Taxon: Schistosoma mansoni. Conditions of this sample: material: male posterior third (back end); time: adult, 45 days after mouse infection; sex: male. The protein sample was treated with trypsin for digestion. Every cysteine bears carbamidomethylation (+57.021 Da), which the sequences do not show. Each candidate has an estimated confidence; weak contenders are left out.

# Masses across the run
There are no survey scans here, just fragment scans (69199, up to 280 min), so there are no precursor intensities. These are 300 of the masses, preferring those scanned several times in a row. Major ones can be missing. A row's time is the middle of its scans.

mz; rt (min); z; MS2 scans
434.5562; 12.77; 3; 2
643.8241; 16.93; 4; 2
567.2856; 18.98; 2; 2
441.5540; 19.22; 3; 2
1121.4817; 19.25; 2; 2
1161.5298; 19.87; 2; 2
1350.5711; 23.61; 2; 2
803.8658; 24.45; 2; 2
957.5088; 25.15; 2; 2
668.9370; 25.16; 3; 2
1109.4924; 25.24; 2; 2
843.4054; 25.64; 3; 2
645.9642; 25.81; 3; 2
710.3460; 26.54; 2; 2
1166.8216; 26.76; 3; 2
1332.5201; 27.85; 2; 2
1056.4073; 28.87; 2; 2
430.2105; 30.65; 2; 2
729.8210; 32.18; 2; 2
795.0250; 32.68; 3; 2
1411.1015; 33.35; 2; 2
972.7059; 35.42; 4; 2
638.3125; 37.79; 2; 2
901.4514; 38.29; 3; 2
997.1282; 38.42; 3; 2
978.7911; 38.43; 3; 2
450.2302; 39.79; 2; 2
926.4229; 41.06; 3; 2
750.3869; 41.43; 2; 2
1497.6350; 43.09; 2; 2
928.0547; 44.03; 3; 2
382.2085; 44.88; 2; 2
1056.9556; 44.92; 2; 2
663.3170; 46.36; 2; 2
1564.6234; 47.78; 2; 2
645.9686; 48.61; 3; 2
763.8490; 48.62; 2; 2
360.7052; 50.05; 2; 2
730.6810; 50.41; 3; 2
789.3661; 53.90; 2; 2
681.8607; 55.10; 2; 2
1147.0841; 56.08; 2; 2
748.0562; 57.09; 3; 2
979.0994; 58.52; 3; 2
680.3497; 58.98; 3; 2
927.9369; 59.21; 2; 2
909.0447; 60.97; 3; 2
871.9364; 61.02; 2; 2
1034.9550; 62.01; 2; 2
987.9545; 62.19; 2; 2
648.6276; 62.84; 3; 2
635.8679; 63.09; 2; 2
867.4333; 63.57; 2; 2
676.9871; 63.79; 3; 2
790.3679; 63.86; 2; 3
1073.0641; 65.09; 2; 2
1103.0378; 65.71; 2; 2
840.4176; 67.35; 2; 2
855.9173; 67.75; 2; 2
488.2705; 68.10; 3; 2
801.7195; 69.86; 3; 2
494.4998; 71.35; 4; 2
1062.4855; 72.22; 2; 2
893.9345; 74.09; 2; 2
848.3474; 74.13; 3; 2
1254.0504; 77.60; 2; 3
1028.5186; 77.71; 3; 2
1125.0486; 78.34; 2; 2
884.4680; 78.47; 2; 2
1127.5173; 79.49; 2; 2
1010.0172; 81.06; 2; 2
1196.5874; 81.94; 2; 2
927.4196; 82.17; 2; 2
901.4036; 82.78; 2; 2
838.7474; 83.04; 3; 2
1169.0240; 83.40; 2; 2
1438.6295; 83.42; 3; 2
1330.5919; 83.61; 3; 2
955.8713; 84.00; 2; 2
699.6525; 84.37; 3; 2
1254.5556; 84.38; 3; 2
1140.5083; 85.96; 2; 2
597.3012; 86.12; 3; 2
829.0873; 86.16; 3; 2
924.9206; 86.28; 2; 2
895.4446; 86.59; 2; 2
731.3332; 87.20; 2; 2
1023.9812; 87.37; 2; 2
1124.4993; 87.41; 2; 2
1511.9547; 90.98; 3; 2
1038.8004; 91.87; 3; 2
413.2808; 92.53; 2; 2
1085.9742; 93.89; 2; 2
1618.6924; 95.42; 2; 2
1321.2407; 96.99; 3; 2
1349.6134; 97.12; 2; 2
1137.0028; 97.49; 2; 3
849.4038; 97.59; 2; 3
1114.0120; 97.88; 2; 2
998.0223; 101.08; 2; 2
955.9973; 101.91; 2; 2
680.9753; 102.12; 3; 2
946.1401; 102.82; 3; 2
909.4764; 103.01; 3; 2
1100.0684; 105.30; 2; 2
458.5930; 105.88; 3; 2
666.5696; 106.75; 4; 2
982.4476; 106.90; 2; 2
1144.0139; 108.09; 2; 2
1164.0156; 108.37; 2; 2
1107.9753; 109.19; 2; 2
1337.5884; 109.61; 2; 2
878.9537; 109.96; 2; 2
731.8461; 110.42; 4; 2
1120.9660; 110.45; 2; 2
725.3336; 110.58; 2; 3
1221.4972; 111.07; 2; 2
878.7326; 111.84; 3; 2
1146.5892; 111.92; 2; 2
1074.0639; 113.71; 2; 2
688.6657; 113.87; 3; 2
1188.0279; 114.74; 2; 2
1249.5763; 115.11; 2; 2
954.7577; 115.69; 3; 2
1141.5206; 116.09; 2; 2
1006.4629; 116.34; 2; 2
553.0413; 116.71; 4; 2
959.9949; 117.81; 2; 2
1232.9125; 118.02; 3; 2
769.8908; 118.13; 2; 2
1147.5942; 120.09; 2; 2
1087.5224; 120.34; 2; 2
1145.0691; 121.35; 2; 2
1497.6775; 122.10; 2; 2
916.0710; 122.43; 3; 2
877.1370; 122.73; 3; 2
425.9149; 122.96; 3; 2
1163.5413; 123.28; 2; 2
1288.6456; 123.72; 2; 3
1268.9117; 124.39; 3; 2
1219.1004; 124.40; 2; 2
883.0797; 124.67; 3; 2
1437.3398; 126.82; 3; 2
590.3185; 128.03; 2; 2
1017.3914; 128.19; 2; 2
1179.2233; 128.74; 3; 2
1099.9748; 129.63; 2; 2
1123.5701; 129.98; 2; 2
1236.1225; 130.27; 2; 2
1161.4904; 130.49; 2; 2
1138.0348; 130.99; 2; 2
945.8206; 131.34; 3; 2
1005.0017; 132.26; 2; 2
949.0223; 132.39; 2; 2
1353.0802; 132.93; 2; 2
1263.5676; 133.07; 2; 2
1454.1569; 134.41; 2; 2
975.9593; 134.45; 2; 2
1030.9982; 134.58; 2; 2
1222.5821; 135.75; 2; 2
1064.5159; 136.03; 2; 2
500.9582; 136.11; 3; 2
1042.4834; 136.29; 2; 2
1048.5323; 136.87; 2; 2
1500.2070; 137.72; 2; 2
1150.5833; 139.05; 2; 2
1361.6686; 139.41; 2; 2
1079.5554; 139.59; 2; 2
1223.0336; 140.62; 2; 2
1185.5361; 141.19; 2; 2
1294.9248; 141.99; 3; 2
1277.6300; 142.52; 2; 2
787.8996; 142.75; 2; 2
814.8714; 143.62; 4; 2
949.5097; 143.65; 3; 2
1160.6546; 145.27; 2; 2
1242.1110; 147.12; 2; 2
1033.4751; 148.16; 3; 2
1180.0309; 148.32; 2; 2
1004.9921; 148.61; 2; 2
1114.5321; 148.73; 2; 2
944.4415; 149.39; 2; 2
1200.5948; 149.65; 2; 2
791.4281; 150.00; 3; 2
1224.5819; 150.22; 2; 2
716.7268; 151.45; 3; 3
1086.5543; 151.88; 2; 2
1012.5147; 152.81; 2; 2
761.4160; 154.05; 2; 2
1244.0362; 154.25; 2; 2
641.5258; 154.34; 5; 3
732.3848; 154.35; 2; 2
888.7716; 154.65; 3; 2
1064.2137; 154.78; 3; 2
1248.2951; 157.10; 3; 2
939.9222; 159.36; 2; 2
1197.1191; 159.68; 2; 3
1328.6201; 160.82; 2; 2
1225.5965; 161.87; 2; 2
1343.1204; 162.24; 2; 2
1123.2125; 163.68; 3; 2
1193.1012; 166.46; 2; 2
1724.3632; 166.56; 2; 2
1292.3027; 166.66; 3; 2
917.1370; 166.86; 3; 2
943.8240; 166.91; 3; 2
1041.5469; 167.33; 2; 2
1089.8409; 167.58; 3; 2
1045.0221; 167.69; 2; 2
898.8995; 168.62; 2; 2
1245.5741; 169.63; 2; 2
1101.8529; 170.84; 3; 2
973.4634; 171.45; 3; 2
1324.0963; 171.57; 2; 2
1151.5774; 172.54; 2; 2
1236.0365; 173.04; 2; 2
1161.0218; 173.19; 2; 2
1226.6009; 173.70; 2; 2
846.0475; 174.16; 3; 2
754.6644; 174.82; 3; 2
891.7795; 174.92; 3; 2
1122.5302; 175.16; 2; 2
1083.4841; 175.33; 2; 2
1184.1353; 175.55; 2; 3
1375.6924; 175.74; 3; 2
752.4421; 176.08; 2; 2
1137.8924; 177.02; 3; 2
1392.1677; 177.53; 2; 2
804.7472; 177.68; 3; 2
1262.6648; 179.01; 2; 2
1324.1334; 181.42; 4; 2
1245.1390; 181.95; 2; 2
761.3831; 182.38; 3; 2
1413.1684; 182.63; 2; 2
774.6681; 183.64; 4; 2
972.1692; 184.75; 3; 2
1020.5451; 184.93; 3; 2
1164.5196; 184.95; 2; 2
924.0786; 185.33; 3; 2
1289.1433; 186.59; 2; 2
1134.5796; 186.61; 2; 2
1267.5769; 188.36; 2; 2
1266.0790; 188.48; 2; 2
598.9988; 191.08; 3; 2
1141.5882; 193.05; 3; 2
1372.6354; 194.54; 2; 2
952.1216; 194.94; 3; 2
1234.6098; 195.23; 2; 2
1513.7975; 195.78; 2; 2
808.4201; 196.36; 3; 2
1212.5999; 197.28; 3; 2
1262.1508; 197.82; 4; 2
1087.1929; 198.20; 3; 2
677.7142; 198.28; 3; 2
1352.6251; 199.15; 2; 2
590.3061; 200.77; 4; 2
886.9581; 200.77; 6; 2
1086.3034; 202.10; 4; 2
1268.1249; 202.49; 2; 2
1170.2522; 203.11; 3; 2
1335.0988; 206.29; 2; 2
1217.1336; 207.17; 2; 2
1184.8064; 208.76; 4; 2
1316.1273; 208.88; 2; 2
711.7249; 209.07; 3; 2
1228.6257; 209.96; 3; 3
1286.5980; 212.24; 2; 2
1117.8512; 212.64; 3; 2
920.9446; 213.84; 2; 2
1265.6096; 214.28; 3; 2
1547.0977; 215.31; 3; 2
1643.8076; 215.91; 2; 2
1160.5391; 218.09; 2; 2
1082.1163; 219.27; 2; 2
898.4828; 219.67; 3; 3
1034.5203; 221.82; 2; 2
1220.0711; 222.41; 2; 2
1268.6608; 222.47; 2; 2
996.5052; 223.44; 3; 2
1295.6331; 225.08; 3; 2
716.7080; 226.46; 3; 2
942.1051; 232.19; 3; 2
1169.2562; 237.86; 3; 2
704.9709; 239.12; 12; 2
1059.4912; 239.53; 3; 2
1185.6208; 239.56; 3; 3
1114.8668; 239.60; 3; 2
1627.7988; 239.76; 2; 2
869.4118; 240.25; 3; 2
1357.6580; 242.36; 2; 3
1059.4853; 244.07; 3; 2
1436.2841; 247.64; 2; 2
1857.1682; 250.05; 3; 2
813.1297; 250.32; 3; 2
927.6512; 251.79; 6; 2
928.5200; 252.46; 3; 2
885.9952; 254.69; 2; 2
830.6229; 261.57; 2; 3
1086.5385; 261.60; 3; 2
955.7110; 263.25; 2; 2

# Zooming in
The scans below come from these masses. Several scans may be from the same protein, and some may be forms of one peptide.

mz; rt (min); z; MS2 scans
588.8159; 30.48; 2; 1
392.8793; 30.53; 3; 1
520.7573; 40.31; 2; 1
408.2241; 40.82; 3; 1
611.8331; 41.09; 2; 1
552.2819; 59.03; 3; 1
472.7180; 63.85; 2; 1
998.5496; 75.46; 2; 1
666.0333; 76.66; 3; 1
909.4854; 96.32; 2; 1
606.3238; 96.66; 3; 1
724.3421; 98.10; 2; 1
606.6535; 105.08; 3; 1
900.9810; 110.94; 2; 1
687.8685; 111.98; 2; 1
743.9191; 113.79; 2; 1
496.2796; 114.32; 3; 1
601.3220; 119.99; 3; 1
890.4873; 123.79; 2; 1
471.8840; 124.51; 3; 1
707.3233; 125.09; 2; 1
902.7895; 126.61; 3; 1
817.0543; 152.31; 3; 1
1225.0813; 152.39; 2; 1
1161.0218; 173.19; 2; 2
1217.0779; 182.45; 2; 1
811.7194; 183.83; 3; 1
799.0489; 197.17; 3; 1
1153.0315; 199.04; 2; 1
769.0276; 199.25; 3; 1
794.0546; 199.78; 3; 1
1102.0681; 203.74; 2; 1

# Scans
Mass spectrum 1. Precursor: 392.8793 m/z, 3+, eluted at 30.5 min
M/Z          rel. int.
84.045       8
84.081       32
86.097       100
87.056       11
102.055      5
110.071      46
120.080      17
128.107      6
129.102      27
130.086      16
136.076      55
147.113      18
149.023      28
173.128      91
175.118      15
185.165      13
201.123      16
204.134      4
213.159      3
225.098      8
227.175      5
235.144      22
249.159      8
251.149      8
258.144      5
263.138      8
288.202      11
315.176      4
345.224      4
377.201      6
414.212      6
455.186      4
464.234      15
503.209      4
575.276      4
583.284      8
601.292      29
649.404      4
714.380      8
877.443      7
Possible peptides:
1. SLVYIHSTEK 99%
Explained peaks:
ion	m/z
immonium E-H2O	84.05
immonium K-NH3	84.08
immonium L/I	86.10
immonium E	102.06
immonium H	110.07
y1-H2O	129.10
y1-NH3	130.09
immonium Y	136.08
y1	147.11
a2	173.13
int LV-CO	185.17
b2	201.12
int LV	213.16
int HS	225.10
int VY-CO	235.14
int IH	251.15
y2-H2O	258.14
int VY	263.14
y3	377.20
int YIH	414.21
int HSTE	455.19
y4	464.23
y5-H2O	583.28
y5	601.29
y6	714.38
y7	877.44

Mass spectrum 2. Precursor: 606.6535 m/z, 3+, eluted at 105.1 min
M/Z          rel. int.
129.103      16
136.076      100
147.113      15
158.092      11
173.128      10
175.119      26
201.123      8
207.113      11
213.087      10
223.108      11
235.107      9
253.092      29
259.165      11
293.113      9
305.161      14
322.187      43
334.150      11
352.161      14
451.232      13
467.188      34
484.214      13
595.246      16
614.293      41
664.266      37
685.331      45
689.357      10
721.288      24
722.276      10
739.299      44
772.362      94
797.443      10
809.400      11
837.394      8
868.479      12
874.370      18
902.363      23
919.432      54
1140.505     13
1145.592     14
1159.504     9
Possible peptides:
1. LPN[Deamidated]GLIM[Oxidation]GHAYSITSVK 55%
Explained peaks:
ion	m/z
y1-H2O	129.10
immonium Y	136.08
y1	147.11
y7	797.44
y8	868.48
y11-CH4SO	1145.59

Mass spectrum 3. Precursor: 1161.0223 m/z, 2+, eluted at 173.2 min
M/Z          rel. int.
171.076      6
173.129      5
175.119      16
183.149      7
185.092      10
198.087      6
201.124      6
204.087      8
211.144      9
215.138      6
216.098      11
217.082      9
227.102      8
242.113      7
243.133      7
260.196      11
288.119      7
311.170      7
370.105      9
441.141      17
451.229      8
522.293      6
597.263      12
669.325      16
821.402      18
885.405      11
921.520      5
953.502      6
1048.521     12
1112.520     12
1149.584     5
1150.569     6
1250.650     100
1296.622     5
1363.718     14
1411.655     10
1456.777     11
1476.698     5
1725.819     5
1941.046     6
Possible peptides:
1. GGTTSEALEDFTGGISEM[Oxidation]FDLK 90%
Explained peaks:
ion	m/z
b3-H2O	198.09
b3	216.10
y2	260.20
y4	522.29
y5	669.33
y7-CH4SO	821.40
y7	885.41
y10	1112.52
y11-CH4SO	1149.58

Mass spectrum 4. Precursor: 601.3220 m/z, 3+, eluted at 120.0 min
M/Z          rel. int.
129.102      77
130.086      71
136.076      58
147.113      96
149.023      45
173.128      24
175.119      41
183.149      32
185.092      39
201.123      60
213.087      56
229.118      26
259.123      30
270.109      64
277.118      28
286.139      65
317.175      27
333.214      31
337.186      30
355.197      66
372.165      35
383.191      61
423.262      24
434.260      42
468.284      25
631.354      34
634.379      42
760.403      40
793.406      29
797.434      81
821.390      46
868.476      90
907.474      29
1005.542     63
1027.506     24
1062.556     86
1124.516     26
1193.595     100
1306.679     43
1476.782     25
Possible peptides:
1. LPN[Deamidated]GLIMGHAYSITSVK 90%
Explained peaks:
ion	m/z
y1-H2O	129.10
y1-NH3	130.09
immonium Y	136.08
y1	147.11
int SI-CO	173.13
a2	183.15
int PN[Deamidated]-CO	185.09
int SI	201.12
int PN[Deamidated]	213.09
int PN[Deamidated]G	270.11
int N[Deamidated]GL	286.14
y3	333.21
a4	355.20
int HAY	372.17
b4	383.19
y4	434.26
y6	634.38
y8	868.48
y9	1005.54
y10	1062.56
y11	1193.60
y12	1306.68
y14	1476.78

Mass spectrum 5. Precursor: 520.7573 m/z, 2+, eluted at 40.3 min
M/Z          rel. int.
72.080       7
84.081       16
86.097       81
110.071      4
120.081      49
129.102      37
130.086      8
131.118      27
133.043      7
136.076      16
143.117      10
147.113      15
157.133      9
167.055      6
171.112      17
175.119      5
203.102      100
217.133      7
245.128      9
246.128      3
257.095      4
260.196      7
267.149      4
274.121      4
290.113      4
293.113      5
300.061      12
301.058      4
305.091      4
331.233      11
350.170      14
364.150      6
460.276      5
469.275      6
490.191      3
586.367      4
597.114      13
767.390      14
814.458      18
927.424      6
Possible peptides:
1. LCGSYEALK 99%
Explained peaks:
ion	m/z
immonium K-NH3	84.08
immonium L/I	86.10
y1-H2O	129.10
y1-NH3	130.09
immonium C(cam)	133.04
immonium Y	136.08
y1	147.11
a2	246.13
y2	260.20
b2	274.12
int CGS	305.09
y3	331.23
int YEA	364.15
y4	460.28
y7	767.39
y8	927.42

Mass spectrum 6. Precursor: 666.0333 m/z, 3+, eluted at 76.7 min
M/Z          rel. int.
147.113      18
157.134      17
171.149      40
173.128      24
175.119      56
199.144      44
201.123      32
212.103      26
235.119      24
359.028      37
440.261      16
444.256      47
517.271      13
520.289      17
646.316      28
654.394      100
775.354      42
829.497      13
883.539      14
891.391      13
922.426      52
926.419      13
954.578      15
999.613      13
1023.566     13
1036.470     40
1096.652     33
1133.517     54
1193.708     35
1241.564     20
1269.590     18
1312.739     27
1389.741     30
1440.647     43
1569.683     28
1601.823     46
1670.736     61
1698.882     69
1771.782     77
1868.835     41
Possible peptides:
1. VVVPPDYGNTATKPIPATR 99%
Explained peaks:
ion	m/z
a2	171.15
y1	175.12
b2	199.14
y4	444.26
y6	654.39
y8	883.54
y9	954.58
y13	1389.74
y15	1601.82
y16	1698.88

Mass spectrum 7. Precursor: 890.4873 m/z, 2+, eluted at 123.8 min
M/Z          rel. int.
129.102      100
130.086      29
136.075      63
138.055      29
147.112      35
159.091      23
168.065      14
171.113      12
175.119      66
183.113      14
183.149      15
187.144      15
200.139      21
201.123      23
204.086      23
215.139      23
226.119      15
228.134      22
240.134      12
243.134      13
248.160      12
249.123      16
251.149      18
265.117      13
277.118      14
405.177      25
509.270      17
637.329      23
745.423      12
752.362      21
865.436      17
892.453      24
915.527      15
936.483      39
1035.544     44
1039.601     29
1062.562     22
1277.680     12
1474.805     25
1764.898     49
Possible peptides:
1. KLFEQVVAIDQNFTK 99%
Explained peaks:
ion	m/z
y1-H2O	129.10
y1-NH3	130.09
y1	147.11
y2	248.16
int FEQ	405.18
y4	509.27
y5	637.33
b6	745.42
y6	752.36
y7	865.44
b8	915.53
y8	936.48
y9	1035.54

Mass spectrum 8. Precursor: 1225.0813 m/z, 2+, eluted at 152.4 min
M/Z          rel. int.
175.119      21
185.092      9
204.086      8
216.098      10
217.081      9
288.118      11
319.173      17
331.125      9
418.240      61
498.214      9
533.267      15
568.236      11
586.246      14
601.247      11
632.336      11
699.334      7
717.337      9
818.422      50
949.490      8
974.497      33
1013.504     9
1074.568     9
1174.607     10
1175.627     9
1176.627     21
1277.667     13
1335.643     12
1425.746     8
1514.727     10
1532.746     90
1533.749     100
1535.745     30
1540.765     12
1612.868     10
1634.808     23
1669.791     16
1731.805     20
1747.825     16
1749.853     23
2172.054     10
Possible peptides:
1. IASENWNTPTCTVGVWVDVGSR picked at isotope +1 90%
Explained peaks:
ion	m/z
y1	175.12
int NT	216.10
int SE	217.08
int ASE	288.12
y3	319.17
int SEN	331.13
y4	418.24
b5-NH3	498.21
y5	533.27
y6	632.34
y7	818.42
y9	974.50
y11	1174.61
y14-H2O	1514.73
y14	1532.75
y14 isotope	1533.75
y16	1747.83

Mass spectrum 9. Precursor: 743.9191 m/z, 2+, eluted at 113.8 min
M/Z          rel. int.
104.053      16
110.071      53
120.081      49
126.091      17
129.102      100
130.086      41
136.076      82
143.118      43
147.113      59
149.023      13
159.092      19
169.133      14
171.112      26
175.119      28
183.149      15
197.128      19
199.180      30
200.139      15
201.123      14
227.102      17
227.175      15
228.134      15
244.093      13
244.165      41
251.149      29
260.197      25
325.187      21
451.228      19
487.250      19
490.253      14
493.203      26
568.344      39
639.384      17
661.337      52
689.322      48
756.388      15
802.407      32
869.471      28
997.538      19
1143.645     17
Possible peptides:
1. KDTPSNLLQVMLK 90%
Explained peaks:
ion	m/z
immonium M	104.05
y1-H2O	129.10
y1-NH3	130.09
y1	147.11
b2-NH3	227.10
y2	260.20
b7	756.39
b8	869.47
b9	997.54

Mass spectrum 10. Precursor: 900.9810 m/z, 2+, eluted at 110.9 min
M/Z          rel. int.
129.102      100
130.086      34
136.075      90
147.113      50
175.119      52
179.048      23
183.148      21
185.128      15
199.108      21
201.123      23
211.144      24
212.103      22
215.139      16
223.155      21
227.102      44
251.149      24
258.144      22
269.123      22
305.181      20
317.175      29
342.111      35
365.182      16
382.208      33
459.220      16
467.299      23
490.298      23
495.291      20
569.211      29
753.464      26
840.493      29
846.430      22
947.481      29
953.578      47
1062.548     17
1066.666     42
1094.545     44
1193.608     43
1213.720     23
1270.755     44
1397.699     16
Possible peptides:
1. LPNGLIMGHAYSITSVK 90%
Explained peaks:
ion	m/z
y1-H2O	129.10
y1-NH3	130.09
immonium Y	136.08
y1	147.11
a2	183.15
b2	211.14
int PNG	269.12
b4-NH3	365.18
b4	382.21
a5	467.30
b5	495.29
y10	1062.55

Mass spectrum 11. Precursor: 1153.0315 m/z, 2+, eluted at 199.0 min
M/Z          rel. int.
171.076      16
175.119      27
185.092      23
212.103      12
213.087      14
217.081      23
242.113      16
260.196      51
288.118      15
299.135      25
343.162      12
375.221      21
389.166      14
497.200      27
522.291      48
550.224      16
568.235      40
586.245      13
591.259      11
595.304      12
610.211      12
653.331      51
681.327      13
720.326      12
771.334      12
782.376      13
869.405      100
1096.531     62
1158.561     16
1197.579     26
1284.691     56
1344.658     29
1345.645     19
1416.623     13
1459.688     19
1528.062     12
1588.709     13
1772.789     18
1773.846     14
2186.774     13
Against scan 3, the neutral mass is about 15.98 Da lighter. Shared peaks include that scan's y2 and y4. Shifted by that mass: scan 3's y5 to 653.33, y7 to 869.41, y10 to 1096.53.
Possible peptides:
1. GGTTSEALEDFTGGISEMFDLK 99%
Explained peaks:
ion	m/z
int SE	217.08
y2	260.20
int SEA	288.12
b4-H2O	299.14
y3	375.22
int TSEA	389.17
y4	522.29
b7-H2O	586.25
y5	653.33
y6	782.38
y7	869.41
y10	1096.53
y11	1197.58
y12	1344.66
y14	1588.71

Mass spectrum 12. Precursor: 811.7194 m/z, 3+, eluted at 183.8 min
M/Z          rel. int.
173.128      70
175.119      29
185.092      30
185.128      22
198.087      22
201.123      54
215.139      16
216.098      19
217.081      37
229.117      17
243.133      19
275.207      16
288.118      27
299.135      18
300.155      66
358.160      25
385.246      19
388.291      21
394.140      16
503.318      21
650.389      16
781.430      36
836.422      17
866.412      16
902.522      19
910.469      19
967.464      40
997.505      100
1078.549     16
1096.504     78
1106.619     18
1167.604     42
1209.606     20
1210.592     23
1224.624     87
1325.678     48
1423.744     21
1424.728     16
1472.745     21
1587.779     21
Against scan 11, this peptide measures about 128.09 Da heavier. Moved by the same mass: scan 11's y2 to 388.29 (y3 here), y3 to 503.32 (y4 here), y4 to 650.39 (y5 here), y5 to 781.43 (y6 here), y6 to 910.47 (y7 here).
Possible peptides:
1. GGTTSEALEDFTGGISEMFDLKK 99%
Explained peaks:
ion	m/z
int IS-CO	173.13
int AL	185.13
b3-H2O	198.09
int IS	201.12
int LE-CO	215.14
b3	216.10
int SE	217.08
int DL	229.12
int LE	243.13
y2	275.21
int SEA	288.12
b4-H2O	299.14
int LED	358.16
y3	388.29
int MFD	394.14
y4	503.32
y5	650.39
y6	781.43
y7	910.47
y8	997.51
y10	1167.60
y11	1224.62
y12	1325.68
y13	1472.75
y14	1587.78

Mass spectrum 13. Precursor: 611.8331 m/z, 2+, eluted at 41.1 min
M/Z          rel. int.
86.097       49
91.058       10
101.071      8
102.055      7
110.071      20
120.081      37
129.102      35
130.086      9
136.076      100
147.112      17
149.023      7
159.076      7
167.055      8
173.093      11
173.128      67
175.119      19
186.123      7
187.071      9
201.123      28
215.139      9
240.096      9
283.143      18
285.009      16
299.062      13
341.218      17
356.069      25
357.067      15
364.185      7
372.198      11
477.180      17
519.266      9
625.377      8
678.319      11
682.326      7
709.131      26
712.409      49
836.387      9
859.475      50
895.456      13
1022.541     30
Possible peptides:
1. SLYFSQRPPK 99%
Explained peaks:
ion	m/z
immonium L/I	86.10
immonium Q	101.07
immonium F	120.08
y1-H2O	129.10
y1-NH3	130.09
immonium Y	136.08
y1	147.11
a2	173.13
b2	201.12
y3	341.22
b3	364.19
int SQR	372.20
int FSQR	519.27
y5	625.38
y6	712.41
y7	859.48
y8	1022.54

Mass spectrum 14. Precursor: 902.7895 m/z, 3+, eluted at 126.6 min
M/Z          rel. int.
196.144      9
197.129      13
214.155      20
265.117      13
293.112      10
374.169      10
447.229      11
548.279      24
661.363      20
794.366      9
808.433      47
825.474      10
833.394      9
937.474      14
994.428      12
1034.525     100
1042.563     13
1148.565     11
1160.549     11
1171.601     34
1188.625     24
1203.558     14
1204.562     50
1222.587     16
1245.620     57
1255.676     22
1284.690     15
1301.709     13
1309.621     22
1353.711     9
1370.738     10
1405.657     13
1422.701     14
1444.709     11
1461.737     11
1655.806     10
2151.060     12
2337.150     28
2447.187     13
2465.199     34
Possible peptides:
1. QIQWLRPHEICPNPEFITGGASR 99%
Explained peaks:
ion	m/z
a2	214.16
int PEF	374.17
y5	447.23
y6	548.28
y7	661.36
y8	808.43
b6	825.47
y9	937.47
y10	1034.53
b8-NH3	1042.56
y11	1148.57
b9-NH3	1171.60
b9	1188.63
y12	1245.62
b10-NH3	1284.69
b10	1301.71
y13	1405.66
b11-NH3	1444.71
b11	1461.74
b13-NH3	1655.81
y19	2151.06
y20	2337.15
y21-H2O	2447.19
y21	2465.20

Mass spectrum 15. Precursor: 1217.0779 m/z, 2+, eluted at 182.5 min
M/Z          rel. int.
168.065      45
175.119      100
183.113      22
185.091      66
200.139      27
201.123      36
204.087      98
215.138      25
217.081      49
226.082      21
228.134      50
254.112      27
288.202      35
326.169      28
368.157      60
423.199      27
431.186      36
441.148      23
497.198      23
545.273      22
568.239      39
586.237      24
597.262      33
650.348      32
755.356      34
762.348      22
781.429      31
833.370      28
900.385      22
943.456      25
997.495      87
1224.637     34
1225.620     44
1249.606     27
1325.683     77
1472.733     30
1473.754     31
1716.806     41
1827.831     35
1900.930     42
Same neutral mass as scan 12, at another charge. Recurring here: scan 12's y6, y8, y11, y12 and y13.
Possible peptides:
1. GGTTSEALEDFTGGISEMFDLKK 90%
Explained peaks:
ion	m/z
int GGI	228.13
b7-H2O	586.24
y6	781.43
y8	997.50
y11	1224.64
y12	1325.68
y13	1472.73
y15	1716.81
y17	1900.93

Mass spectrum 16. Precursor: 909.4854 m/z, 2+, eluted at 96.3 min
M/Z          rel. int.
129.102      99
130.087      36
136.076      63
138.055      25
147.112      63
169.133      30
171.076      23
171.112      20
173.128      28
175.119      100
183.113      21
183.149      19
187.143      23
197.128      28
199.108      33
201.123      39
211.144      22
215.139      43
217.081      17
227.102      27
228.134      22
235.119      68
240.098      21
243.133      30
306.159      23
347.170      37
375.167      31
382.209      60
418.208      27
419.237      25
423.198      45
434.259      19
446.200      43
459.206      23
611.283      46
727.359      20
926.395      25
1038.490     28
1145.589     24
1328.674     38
Possible peptides:
1. LPNGLIM[Oxidation]GHAYSITSVK picked at isotope +1 60%
Explained peaks:
ion	m/z
y1-H2O	129.10
y1-NH3	130.09
immonium Y	136.08
y1	147.11
a2	183.15
b2	211.14
b4	382.21
y4	434.26
y11-CH4SO	1145.59

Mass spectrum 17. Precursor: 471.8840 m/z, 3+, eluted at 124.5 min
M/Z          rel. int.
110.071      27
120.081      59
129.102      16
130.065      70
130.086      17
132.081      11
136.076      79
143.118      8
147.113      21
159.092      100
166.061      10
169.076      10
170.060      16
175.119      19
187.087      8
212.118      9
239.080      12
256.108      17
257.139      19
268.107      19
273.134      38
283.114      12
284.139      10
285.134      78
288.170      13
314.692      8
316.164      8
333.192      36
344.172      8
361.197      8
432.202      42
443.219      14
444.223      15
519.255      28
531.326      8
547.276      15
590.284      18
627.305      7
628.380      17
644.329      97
Possible peptides:
1. FHFWNYGEWK 99%
Explained peaks:
ion	m/z
immonium H	110.07
immonium F	120.08
y1-H2O	129.10
y1-NH3	130.09
immonium Y	136.08
y1	147.11
immonium W	159.09
a2	257.14
b2	285.13
y2-NH3	316.16
y2	333.19
b3	432.20
y3-H2O	444.22
y4	519.26

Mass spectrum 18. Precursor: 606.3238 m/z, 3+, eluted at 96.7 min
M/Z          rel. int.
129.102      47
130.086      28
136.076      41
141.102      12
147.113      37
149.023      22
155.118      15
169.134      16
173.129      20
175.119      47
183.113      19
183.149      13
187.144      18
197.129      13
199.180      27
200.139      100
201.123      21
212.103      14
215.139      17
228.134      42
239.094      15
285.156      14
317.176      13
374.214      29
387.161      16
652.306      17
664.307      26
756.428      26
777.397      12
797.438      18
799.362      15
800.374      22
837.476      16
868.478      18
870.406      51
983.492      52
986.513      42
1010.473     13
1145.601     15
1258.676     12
Possible peptides:
1. LPNGLIM[Oxidation]GHAYSITSVK 60%
Explained peaks:
ion	m/z
y1-H2O	129.10
y1-NH3	130.09
immonium Y	136.08
y1	147.11
a2	183.15
b15-H2O²⁺	777.40
y7	797.44
y8	868.48
y11-CH4SO	1145.60
y12-CH4SO	1258.68

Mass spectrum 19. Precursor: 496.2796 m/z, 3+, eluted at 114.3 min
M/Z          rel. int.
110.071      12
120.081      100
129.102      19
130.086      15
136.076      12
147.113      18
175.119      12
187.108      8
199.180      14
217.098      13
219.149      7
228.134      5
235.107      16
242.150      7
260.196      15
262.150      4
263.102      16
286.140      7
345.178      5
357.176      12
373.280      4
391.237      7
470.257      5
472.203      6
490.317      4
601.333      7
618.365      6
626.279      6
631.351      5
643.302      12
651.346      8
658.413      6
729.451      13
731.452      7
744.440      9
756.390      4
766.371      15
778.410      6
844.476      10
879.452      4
Same neutral mass as scan 9, in a different charge state. The peaks in common include that scan's b7, y1 and y2.
Possible peptides:
1. KDTPSNLLQVMLK 99%
Explained peaks:
ion	m/z
y1-H2O	129.10
y1-NH3	130.09
y1	147.11
y2	260.20
int TPS	286.14
b3	345.18
y3	391.24
y5-NH3	601.33
y5	618.37
b6-NH3	626.28
b6	643.30
y6	731.45
b7	756.39

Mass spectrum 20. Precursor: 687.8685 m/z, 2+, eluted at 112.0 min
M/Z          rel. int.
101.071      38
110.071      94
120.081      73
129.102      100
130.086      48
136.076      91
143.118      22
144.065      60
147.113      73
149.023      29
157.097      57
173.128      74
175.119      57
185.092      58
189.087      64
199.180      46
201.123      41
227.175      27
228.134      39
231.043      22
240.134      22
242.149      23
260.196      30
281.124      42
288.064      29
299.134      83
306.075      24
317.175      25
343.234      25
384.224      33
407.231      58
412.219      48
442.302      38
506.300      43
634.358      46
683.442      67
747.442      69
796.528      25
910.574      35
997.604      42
Possible peptides:
1. DTPSNLLQVM[Oxidation]LK 99%
Explained peaks:
ion	m/z
immonium Q	101.07
y1-H2O	129.10
y1-NH3	130.09
y1	147.11
a2	189.09
y2	260.20
int PSN-H2O	281.12
int PSN	299.13
y3-CH4SO	343.23
y3	407.23
int PSNL	412.22
y4-CH4SO	442.30
y4	506.30
y5	634.36
y6-CH4SO	683.44
y6	747.44
y7-CH4SO	796.53
y8-CH4SO	910.57
y9-CH4SO	997.60

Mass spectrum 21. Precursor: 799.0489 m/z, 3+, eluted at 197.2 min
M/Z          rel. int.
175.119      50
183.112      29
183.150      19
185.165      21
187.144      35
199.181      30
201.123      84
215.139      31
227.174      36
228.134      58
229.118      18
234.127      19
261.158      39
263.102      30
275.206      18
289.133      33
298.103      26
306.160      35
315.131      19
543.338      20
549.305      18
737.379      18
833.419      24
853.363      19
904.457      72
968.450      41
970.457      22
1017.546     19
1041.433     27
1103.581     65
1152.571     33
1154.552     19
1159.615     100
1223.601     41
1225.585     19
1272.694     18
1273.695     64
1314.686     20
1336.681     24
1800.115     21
Possible peptides:
1. QGELGDCWLLAAIACLSM[Oxidation]DKK 90%
Explained peaks:
ion	m/z
y2	275.21
b3-NH3	298.10
b3	315.13
y6	737.38
y7-CH4SO	833.42
y8	968.45
b9-H2O	1041.43
y10	1152.57
y11	1223.60
y12-CH4SO	1272.69
y12	1336.68

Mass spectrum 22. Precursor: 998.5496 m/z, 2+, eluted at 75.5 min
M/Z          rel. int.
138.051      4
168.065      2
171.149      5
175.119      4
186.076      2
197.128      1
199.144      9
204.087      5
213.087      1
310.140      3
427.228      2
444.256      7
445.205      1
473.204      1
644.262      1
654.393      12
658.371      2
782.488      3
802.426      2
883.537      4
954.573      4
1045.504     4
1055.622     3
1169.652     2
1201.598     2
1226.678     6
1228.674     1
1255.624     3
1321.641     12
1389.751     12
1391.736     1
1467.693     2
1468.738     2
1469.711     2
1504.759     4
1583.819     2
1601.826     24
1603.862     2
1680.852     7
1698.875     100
Same neutral mass as scan 6, at another charge. The peaks in common include scan 6's y1, y4, y6, y8, y9, y13, y15 and y16.
Possible peptides:
1. VVVPPDYGNTATKPIPATR 99%
Explained peaks:
ion	m/z
a2	171.15
y1	175.12
int VP	197.13
b2	199.14
int PD	213.09
int PPD	310.14
y4-NH3	427.23
y4	444.26
int PPDY	473.20
int PPDYGN	644.26
y6	654.39
y7	782.49
y8	883.54
y9	954.57
y10	1055.62
y11	1169.65
y12	1226.68
y13	1389.75
y14	1504.76
y15-H2O	1583.82
y15	1601.83
y16-H2O	1680.85
y16	1698.88

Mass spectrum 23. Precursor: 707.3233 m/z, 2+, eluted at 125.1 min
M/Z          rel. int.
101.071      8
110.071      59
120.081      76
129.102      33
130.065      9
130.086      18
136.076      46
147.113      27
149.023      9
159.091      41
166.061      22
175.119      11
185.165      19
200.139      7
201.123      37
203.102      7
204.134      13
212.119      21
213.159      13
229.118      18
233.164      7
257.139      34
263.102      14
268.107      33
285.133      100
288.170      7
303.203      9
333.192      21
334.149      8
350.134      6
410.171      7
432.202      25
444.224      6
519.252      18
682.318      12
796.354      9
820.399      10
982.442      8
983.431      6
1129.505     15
The same neutral mass as scan 17, in a different charge state. The peaks in common include scan 17's b2, b3, y1, y2 and y4.
Possible peptides:
1. FHFWNYGEWK 99%
Explained peaks:
ion	m/z
immonium H	110.07
immonium F	120.08
y1-H2O	129.10
y1-NH3	130.09
immonium Y	136.08
y1	147.11
immonium W	159.09
a2	257.14
b2	285.13
y2	333.19
int YGE	350.13
b3	432.20
y3-H2O	444.22
y4	519.25
y5	682.32
y6	796.35
y7	982.44
y8	1129.51

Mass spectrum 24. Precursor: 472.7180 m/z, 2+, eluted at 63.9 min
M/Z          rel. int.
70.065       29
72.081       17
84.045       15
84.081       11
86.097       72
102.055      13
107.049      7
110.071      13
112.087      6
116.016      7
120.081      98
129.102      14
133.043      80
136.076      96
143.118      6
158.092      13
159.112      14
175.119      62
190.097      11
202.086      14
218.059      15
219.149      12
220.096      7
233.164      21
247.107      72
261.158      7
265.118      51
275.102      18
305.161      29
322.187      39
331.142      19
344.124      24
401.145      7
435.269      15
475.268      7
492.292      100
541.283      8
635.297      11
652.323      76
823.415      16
Possible peptides:
1. EYCGLFR 99%
Explained peaks:
ion	m/z
immonium E-H2O	84.05
immonium L/I	86.10
a1	102.06
immonium R-NH3	112.09
immonium F	120.08
immonium C(cam)	133.04
immonium Y	136.08
y1-NH3	158.09
y1	175.12
int CG	218.06
int LF-CO	233.16
int LF	261.16
a2	265.12
b2-H2O	275.10
y2-NH3	305.16
y2	322.19
int CGL	331.14
y3	435.27
y4-NH3	475.27
y4	492.29
y5-NH3	635.30
y5	652.32

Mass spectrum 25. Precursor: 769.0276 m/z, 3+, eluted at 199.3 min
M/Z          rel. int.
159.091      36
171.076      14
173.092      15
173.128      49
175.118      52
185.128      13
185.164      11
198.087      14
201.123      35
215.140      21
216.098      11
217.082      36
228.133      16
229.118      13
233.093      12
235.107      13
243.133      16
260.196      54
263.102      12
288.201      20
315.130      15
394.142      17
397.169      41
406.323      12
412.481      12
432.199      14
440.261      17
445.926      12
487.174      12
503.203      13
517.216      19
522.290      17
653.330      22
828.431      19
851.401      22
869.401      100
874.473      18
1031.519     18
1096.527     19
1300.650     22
The same neutral mass as scan 11, at another charge and at about the same time. The peaks in common include that scan's y2, y4, y5, y7 and y10.
Possible peptides:
1. GGTTSEALEDFTGGISEMFDLK 90%
Explained peaks:
ion	m/z
b3-H2O	198.09
b3	216.10
int GGI	228.13
y2	260.20
int MFD	394.14
y4	522.29
y5	653.33
y15²⁺	851.40
y7	869.40
y10	1096.53

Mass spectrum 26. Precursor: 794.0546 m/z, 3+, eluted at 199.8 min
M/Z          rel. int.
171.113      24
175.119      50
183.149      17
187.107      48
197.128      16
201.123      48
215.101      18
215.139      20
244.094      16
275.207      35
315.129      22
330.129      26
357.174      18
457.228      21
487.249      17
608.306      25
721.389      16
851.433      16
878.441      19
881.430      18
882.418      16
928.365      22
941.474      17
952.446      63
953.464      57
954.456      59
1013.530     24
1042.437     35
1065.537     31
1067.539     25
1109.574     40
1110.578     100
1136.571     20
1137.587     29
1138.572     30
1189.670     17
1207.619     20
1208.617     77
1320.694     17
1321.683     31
Possible peptides:
1. QGELGDCWLLAAIACLSMDKK picked at isotope +1 99%
Explained peaks:
ion	m/z
y3-NH3²⁺	187.11
y2	275.21
b3	315.13
int GELG	357.17
y5	608.31
y6	721.39
y7	881.43
b8-H2O	928.37
y8	952.45
b9-NH3	1042.44
y9	1065.54
y10	1136.57
y11	1207.62
y11 isotope	1208.62
y12	1320.69

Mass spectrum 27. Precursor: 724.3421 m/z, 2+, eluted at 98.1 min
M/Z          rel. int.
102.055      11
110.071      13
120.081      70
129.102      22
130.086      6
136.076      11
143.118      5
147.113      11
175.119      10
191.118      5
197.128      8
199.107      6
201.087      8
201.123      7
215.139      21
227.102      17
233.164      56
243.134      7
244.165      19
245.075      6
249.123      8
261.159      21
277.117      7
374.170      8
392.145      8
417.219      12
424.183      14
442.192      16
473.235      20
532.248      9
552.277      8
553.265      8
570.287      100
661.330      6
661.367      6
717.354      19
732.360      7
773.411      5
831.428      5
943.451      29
Possible peptides:
1. LFEDPEFPPNDK 99%
Explained peaks:
ion	m/z
immonium E	102.06
immonium F	120.08
y1-H2O	129.10
y1-NH3	130.09
y1	147.11
int PE-CO	199.11
int PE	227.10
a2	233.16
int ED	245.08
int FE-CO	249.12
b2	261.16
int FE	277.12
int PEF	374.17
int FED	392.15
int PPND	424.18
y4	473.24
y5-H2O	552.28
y5-NH3	553.27
y5	570.29
y6	717.35
y8	943.45

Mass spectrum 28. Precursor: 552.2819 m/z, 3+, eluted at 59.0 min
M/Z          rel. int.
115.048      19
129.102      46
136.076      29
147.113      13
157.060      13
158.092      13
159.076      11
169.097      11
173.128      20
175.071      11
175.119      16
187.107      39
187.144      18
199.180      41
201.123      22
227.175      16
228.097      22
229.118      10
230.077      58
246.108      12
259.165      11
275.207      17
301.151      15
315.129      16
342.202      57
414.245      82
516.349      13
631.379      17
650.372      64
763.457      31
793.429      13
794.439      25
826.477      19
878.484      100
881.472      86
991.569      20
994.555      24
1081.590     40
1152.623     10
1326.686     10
Possible peptides:
1. GGDVSSASLSYDQLKK 99%
Explained peaks:
ion	m/z
b2	115.05
y1-H2O	129.10
immonium Y	136.08
y1	147.11
int SSA-H2O	228.10
b3	230.08
int SSA	246.11
y2	275.21
y4	516.35
y5	631.38
y6	794.44
y7	881.47
y8	994.56
y9	1081.59
y10	1152.62
y12	1326.69
Likely interfering peptide: LLDIVHPAAR, charge 2, m/z 552.83; its peaks: y1 175.12, b2 227.18, b3 342.20, y4 414.25, y6 650.37, y7 763.46, y8 878.48, y9 991.57

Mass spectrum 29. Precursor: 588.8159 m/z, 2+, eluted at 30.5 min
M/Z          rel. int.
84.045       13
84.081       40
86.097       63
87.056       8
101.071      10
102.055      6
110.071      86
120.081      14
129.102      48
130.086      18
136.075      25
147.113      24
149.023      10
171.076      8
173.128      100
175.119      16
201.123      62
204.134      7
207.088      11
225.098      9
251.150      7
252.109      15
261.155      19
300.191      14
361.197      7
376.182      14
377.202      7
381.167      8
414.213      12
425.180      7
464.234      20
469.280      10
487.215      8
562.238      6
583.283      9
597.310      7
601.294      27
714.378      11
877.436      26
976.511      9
The same neutral mass as scan 1, at another charge and at about the same time. Recurring here: scan 1's b2, y1, y3, y4, y5, y6 and y7.
Possible peptides:
1. SLVYIHSTEK 99%
Explained peaks:
ion	m/z
immonium E-H2O	84.05
immonium K-NH3	84.08
immonium L/I	86.10
immonium E	102.06
immonium H	110.07
y1-H2O	129.10
y1-NH3	130.09
immonium Y	136.08
y1	147.11
a2	173.13
b2	201.12
int HS-H2O	207.09
int HS	225.10
int IH	251.15
b3	300.19
y3	377.20
int YIH	414.21
y4	464.23
y5-H2O	583.28
y5	601.29
y6	714.38
y7	877.44
y8	976.51

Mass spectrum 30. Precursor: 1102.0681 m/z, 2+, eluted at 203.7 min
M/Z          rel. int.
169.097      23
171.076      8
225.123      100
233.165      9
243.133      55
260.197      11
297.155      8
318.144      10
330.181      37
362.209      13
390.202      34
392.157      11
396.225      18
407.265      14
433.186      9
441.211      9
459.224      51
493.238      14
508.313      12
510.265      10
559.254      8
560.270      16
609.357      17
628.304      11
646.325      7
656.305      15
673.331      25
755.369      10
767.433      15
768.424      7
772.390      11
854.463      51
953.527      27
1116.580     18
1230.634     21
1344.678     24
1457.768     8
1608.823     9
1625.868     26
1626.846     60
Possible peptides:
1. [Acetyl]-SLFSTPALNNYVSSATTFIK 99%
Explained peaks:
ion	m/z
int PA	169.10
b2-H2O	225.12
b2	243.13
y2	260.20
a3	362.21
b3	390.20
int NNY	392.16
int PALN	396.23
y3	407.27
b4-H2O	459.22
y4	508.31
int PALNN	510.27
b5-H2O	560.27
y5	609.36
int PALNNY	673.33
y7	767.43
y8	854.46
y9	953.53
y10	1116.58
y11	1230.63
y12	1344.68
y13	1457.77
y15-NH3	1608.82
y15	1625.87

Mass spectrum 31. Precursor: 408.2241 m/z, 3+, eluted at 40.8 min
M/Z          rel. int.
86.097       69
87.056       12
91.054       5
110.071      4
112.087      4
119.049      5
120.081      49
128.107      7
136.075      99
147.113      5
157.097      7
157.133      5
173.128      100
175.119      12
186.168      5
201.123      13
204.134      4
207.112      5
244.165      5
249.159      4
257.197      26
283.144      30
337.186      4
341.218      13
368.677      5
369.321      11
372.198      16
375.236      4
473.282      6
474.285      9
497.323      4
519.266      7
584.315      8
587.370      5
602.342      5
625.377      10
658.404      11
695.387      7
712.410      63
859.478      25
The same neutral mass as scan 13, in a different charge state and at about the same time. Shared peaks include scan 13's b2, y1, y3, y5, y6 and y7.
Possible peptides:
1. SLYFSQRPPK 99%
Explained peaks:
ion	m/z
immonium L/I	86.10
immonium R-NH3	112.09
immonium F	120.08
immonium Y	136.08
y1	147.11
a2	173.13
b2	201.12
y2	244.17
y3	341.22
int SQR	372.20
y4	497.32
int FSQR	519.27
y5	625.38
y6-NH3	695.39
y6	712.41
y7	859.48

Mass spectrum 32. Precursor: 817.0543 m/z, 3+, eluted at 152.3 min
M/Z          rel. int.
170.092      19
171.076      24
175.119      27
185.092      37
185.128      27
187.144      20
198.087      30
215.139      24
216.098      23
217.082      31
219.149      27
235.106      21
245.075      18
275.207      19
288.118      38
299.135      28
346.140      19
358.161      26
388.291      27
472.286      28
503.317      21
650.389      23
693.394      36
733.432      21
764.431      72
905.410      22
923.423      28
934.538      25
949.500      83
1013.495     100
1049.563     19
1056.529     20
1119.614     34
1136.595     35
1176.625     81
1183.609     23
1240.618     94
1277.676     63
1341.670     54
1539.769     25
Relative to scan 15, this peptide measures about 16.00 Da heavier. Moved by the same mass: scan 15's y8 to 1013.50, y11 to 1240.62, y12 to 1341.67.
Possible peptides:
1. GGTTSEALEDFTGGISEM[Oxidation]FDLKK 90%
Explained peaks:
ion	m/z
b3-H2O	198.09
b3	216.10
y2	275.21
int SEA	288.12
b4-H2O	299.14
int LED	358.16
y3	388.29
y4	503.32
y5	650.39
y8-CH4SO	949.50
y8	1013.50
y11-CH4SO	1176.63
y10	1183.61
y11	1240.62
y12-CH4SO	1277.68
y12	1341.67
y14-CH4SO	1539.77

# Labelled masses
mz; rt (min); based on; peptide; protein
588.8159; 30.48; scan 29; SLVYIHSTEK; Family C2 unassigned peptidase (C02 family) (A0A3Q0KJ03)
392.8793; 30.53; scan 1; SLVYIHSTEK; Family C2 unassigned peptidase (C02 family) (A0A3Q0KJ03)
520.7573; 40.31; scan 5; LCGSYEALK; Family C2 unassigned peptidase (C02 family) (A0A3Q0KJ03)
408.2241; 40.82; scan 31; SLYFSQRPPK; Family C2 unassigned peptidase (C02 family) (A0A3Q0KJ03)
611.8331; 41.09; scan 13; SLYFSQRPPK; Family C2 unassigned peptidase (C02 family) (A0A3Q0KJ03)
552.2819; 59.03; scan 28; GGDVSSASLSYDQLKK; Family C2 unassigned peptidase (C02 family) (A0A3Q0KJ03)
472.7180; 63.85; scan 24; EYCGLFR; Family C2 unassigned peptidase (C02 family) (A0A3Q0KJ03)
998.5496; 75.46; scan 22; VVVPPDYGNTATKPIPATR; Family C2 unassigned peptidase (C02 family) (A0A3Q0KJ03)
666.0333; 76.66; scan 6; VVVPPDYGNTATKPIPATR; Family C2 unassigned peptidase (C02 family) (A0A3Q0KJ03)
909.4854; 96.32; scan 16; LPNGLIM[Oxidation]GHAYSITSVK picked at isotope +1 (uncertain); Family C2 unassigned peptidase (C02 family) (A0A3Q0KJ03), if the peptide is right
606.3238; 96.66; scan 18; LPNGLIM[Oxidation]GHAYSITSVK (uncertain); Family C2 unassigned peptidase (C02 family) (A0A3Q0KJ03), if the peptide is right
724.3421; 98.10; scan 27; LFEDPEFPPNDK; Family C2 unassigned peptidase (C02 family) (A0A3Q0KJ03)
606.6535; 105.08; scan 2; LPN[Deamidated]GLIM[Oxidation]GHAYSITSVK (uncertain); Family C2 unassigned peptidase (C02 family) (A0A3Q0KJ03), if the peptide is right
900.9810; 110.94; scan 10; LPNGLIMGHAYSITSVK; Family C2 unassigned peptidase (C02 family) (A0A3Q0KJ03)
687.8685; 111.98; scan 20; DTPSNLLQVM[Oxidation]LK; Family C2 unassigned peptidase (C02 family) (A0A3Q0KJ03)
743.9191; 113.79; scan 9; KDTPSNLLQVMLK; Family C2 unassigned peptidase (C02 family) (A0A3Q0KJ03)
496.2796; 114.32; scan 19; KDTPSNLLQVMLK; Family C2 unassigned peptidase (C02 family) (A0A3Q0KJ03)
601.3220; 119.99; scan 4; LPN[Deamidated]GLIMGHAYSITSVK; Family C2 unassigned peptidase (C02 family) (A0A3Q0KJ03)
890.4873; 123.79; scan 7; KLFEQVVAIDQNFTK; Family C2 unassigned peptidase (C02 family) (A0A3Q0KJ03)
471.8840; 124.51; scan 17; FHFWNYGEWK; Family C2 unassigned peptidase (C02 family) (A0A3Q0KJ03)
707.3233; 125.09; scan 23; FHFWNYGEWK; Family C2 unassigned peptidase (C02 family) (A0A3Q0KJ03)
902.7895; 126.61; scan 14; QIQWLRPHEICPNPEFITGGASR; Family C2 unassigned peptidase (C02 family) (A0A3Q0KJ03)
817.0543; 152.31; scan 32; GGTTSEALEDFTGGISEM[Oxidation]FDLKK; Family C2 unassigned peptidase (C02 family) (A0A3Q0KJ03)
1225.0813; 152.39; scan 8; IASENWNTPTCTVGVWVDVGSR picked at isotope +1; Mitochondrial-processing peptidase subunit beta (A0A3Q0KC72)
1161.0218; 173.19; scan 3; GGTTSEALEDFTGGISEM[Oxidation]FDLK; Family C2 unassigned peptidase (C02 family) (A0A3Q0KJ03)
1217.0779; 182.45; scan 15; GGTTSEALEDFTGGISEMFDLKK; Family C2 unassigned peptidase (C02 family) (A0A3Q0KJ03)
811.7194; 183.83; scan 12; GGTTSEALEDFTGGISEMFDLKK; Family C2 unassigned peptidase (C02 family) (A0A3Q0KJ03)
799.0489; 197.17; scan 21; QGELGDCWLLAAIACLSM[Oxidation]DKK; Family C2 unassigned peptidase (C02 family) (A0A3Q0KJ03)
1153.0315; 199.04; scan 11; GGTTSEALEDFTGGISEMFDLK; Family C2 unassigned peptidase (C02 family) (A0A3Q0KJ03)
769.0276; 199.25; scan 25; GGTTSEALEDFTGGISEMFDLK; Family C2 unassigned peptidase (C02 family) (A0A3Q0KJ03)
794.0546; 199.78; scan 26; QGELGDCWLLAAIACLSMDKK picked at isotope +1; Family C2 unassigned peptidase (C02 family) (A0A3Q0KJ03)
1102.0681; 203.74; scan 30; [Acetyl]-SLFSTPALNNYVSSATTFIK; Family C2 unassigned peptidase (C02 family) (A0A3Q0KJ03)

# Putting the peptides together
- Scans 1, 3, 4, 5, 6, 7, 9, 10, 11, 12, 13, 14, 15, 17, 19, 20, 21, 22, 23, 24, 25, 26, 27, 28, 29, 30, 31 and 32: 17 peptides of Family C2 unassigned peptidase (C02 family) (A0A3Q0KJ03). These scans cover residues 2-21, 79-113, 121-165, 170-221, 235-244, 259-302 and 325-341 of its 779 residues. Scans 2, 16 and 18 may belong here too.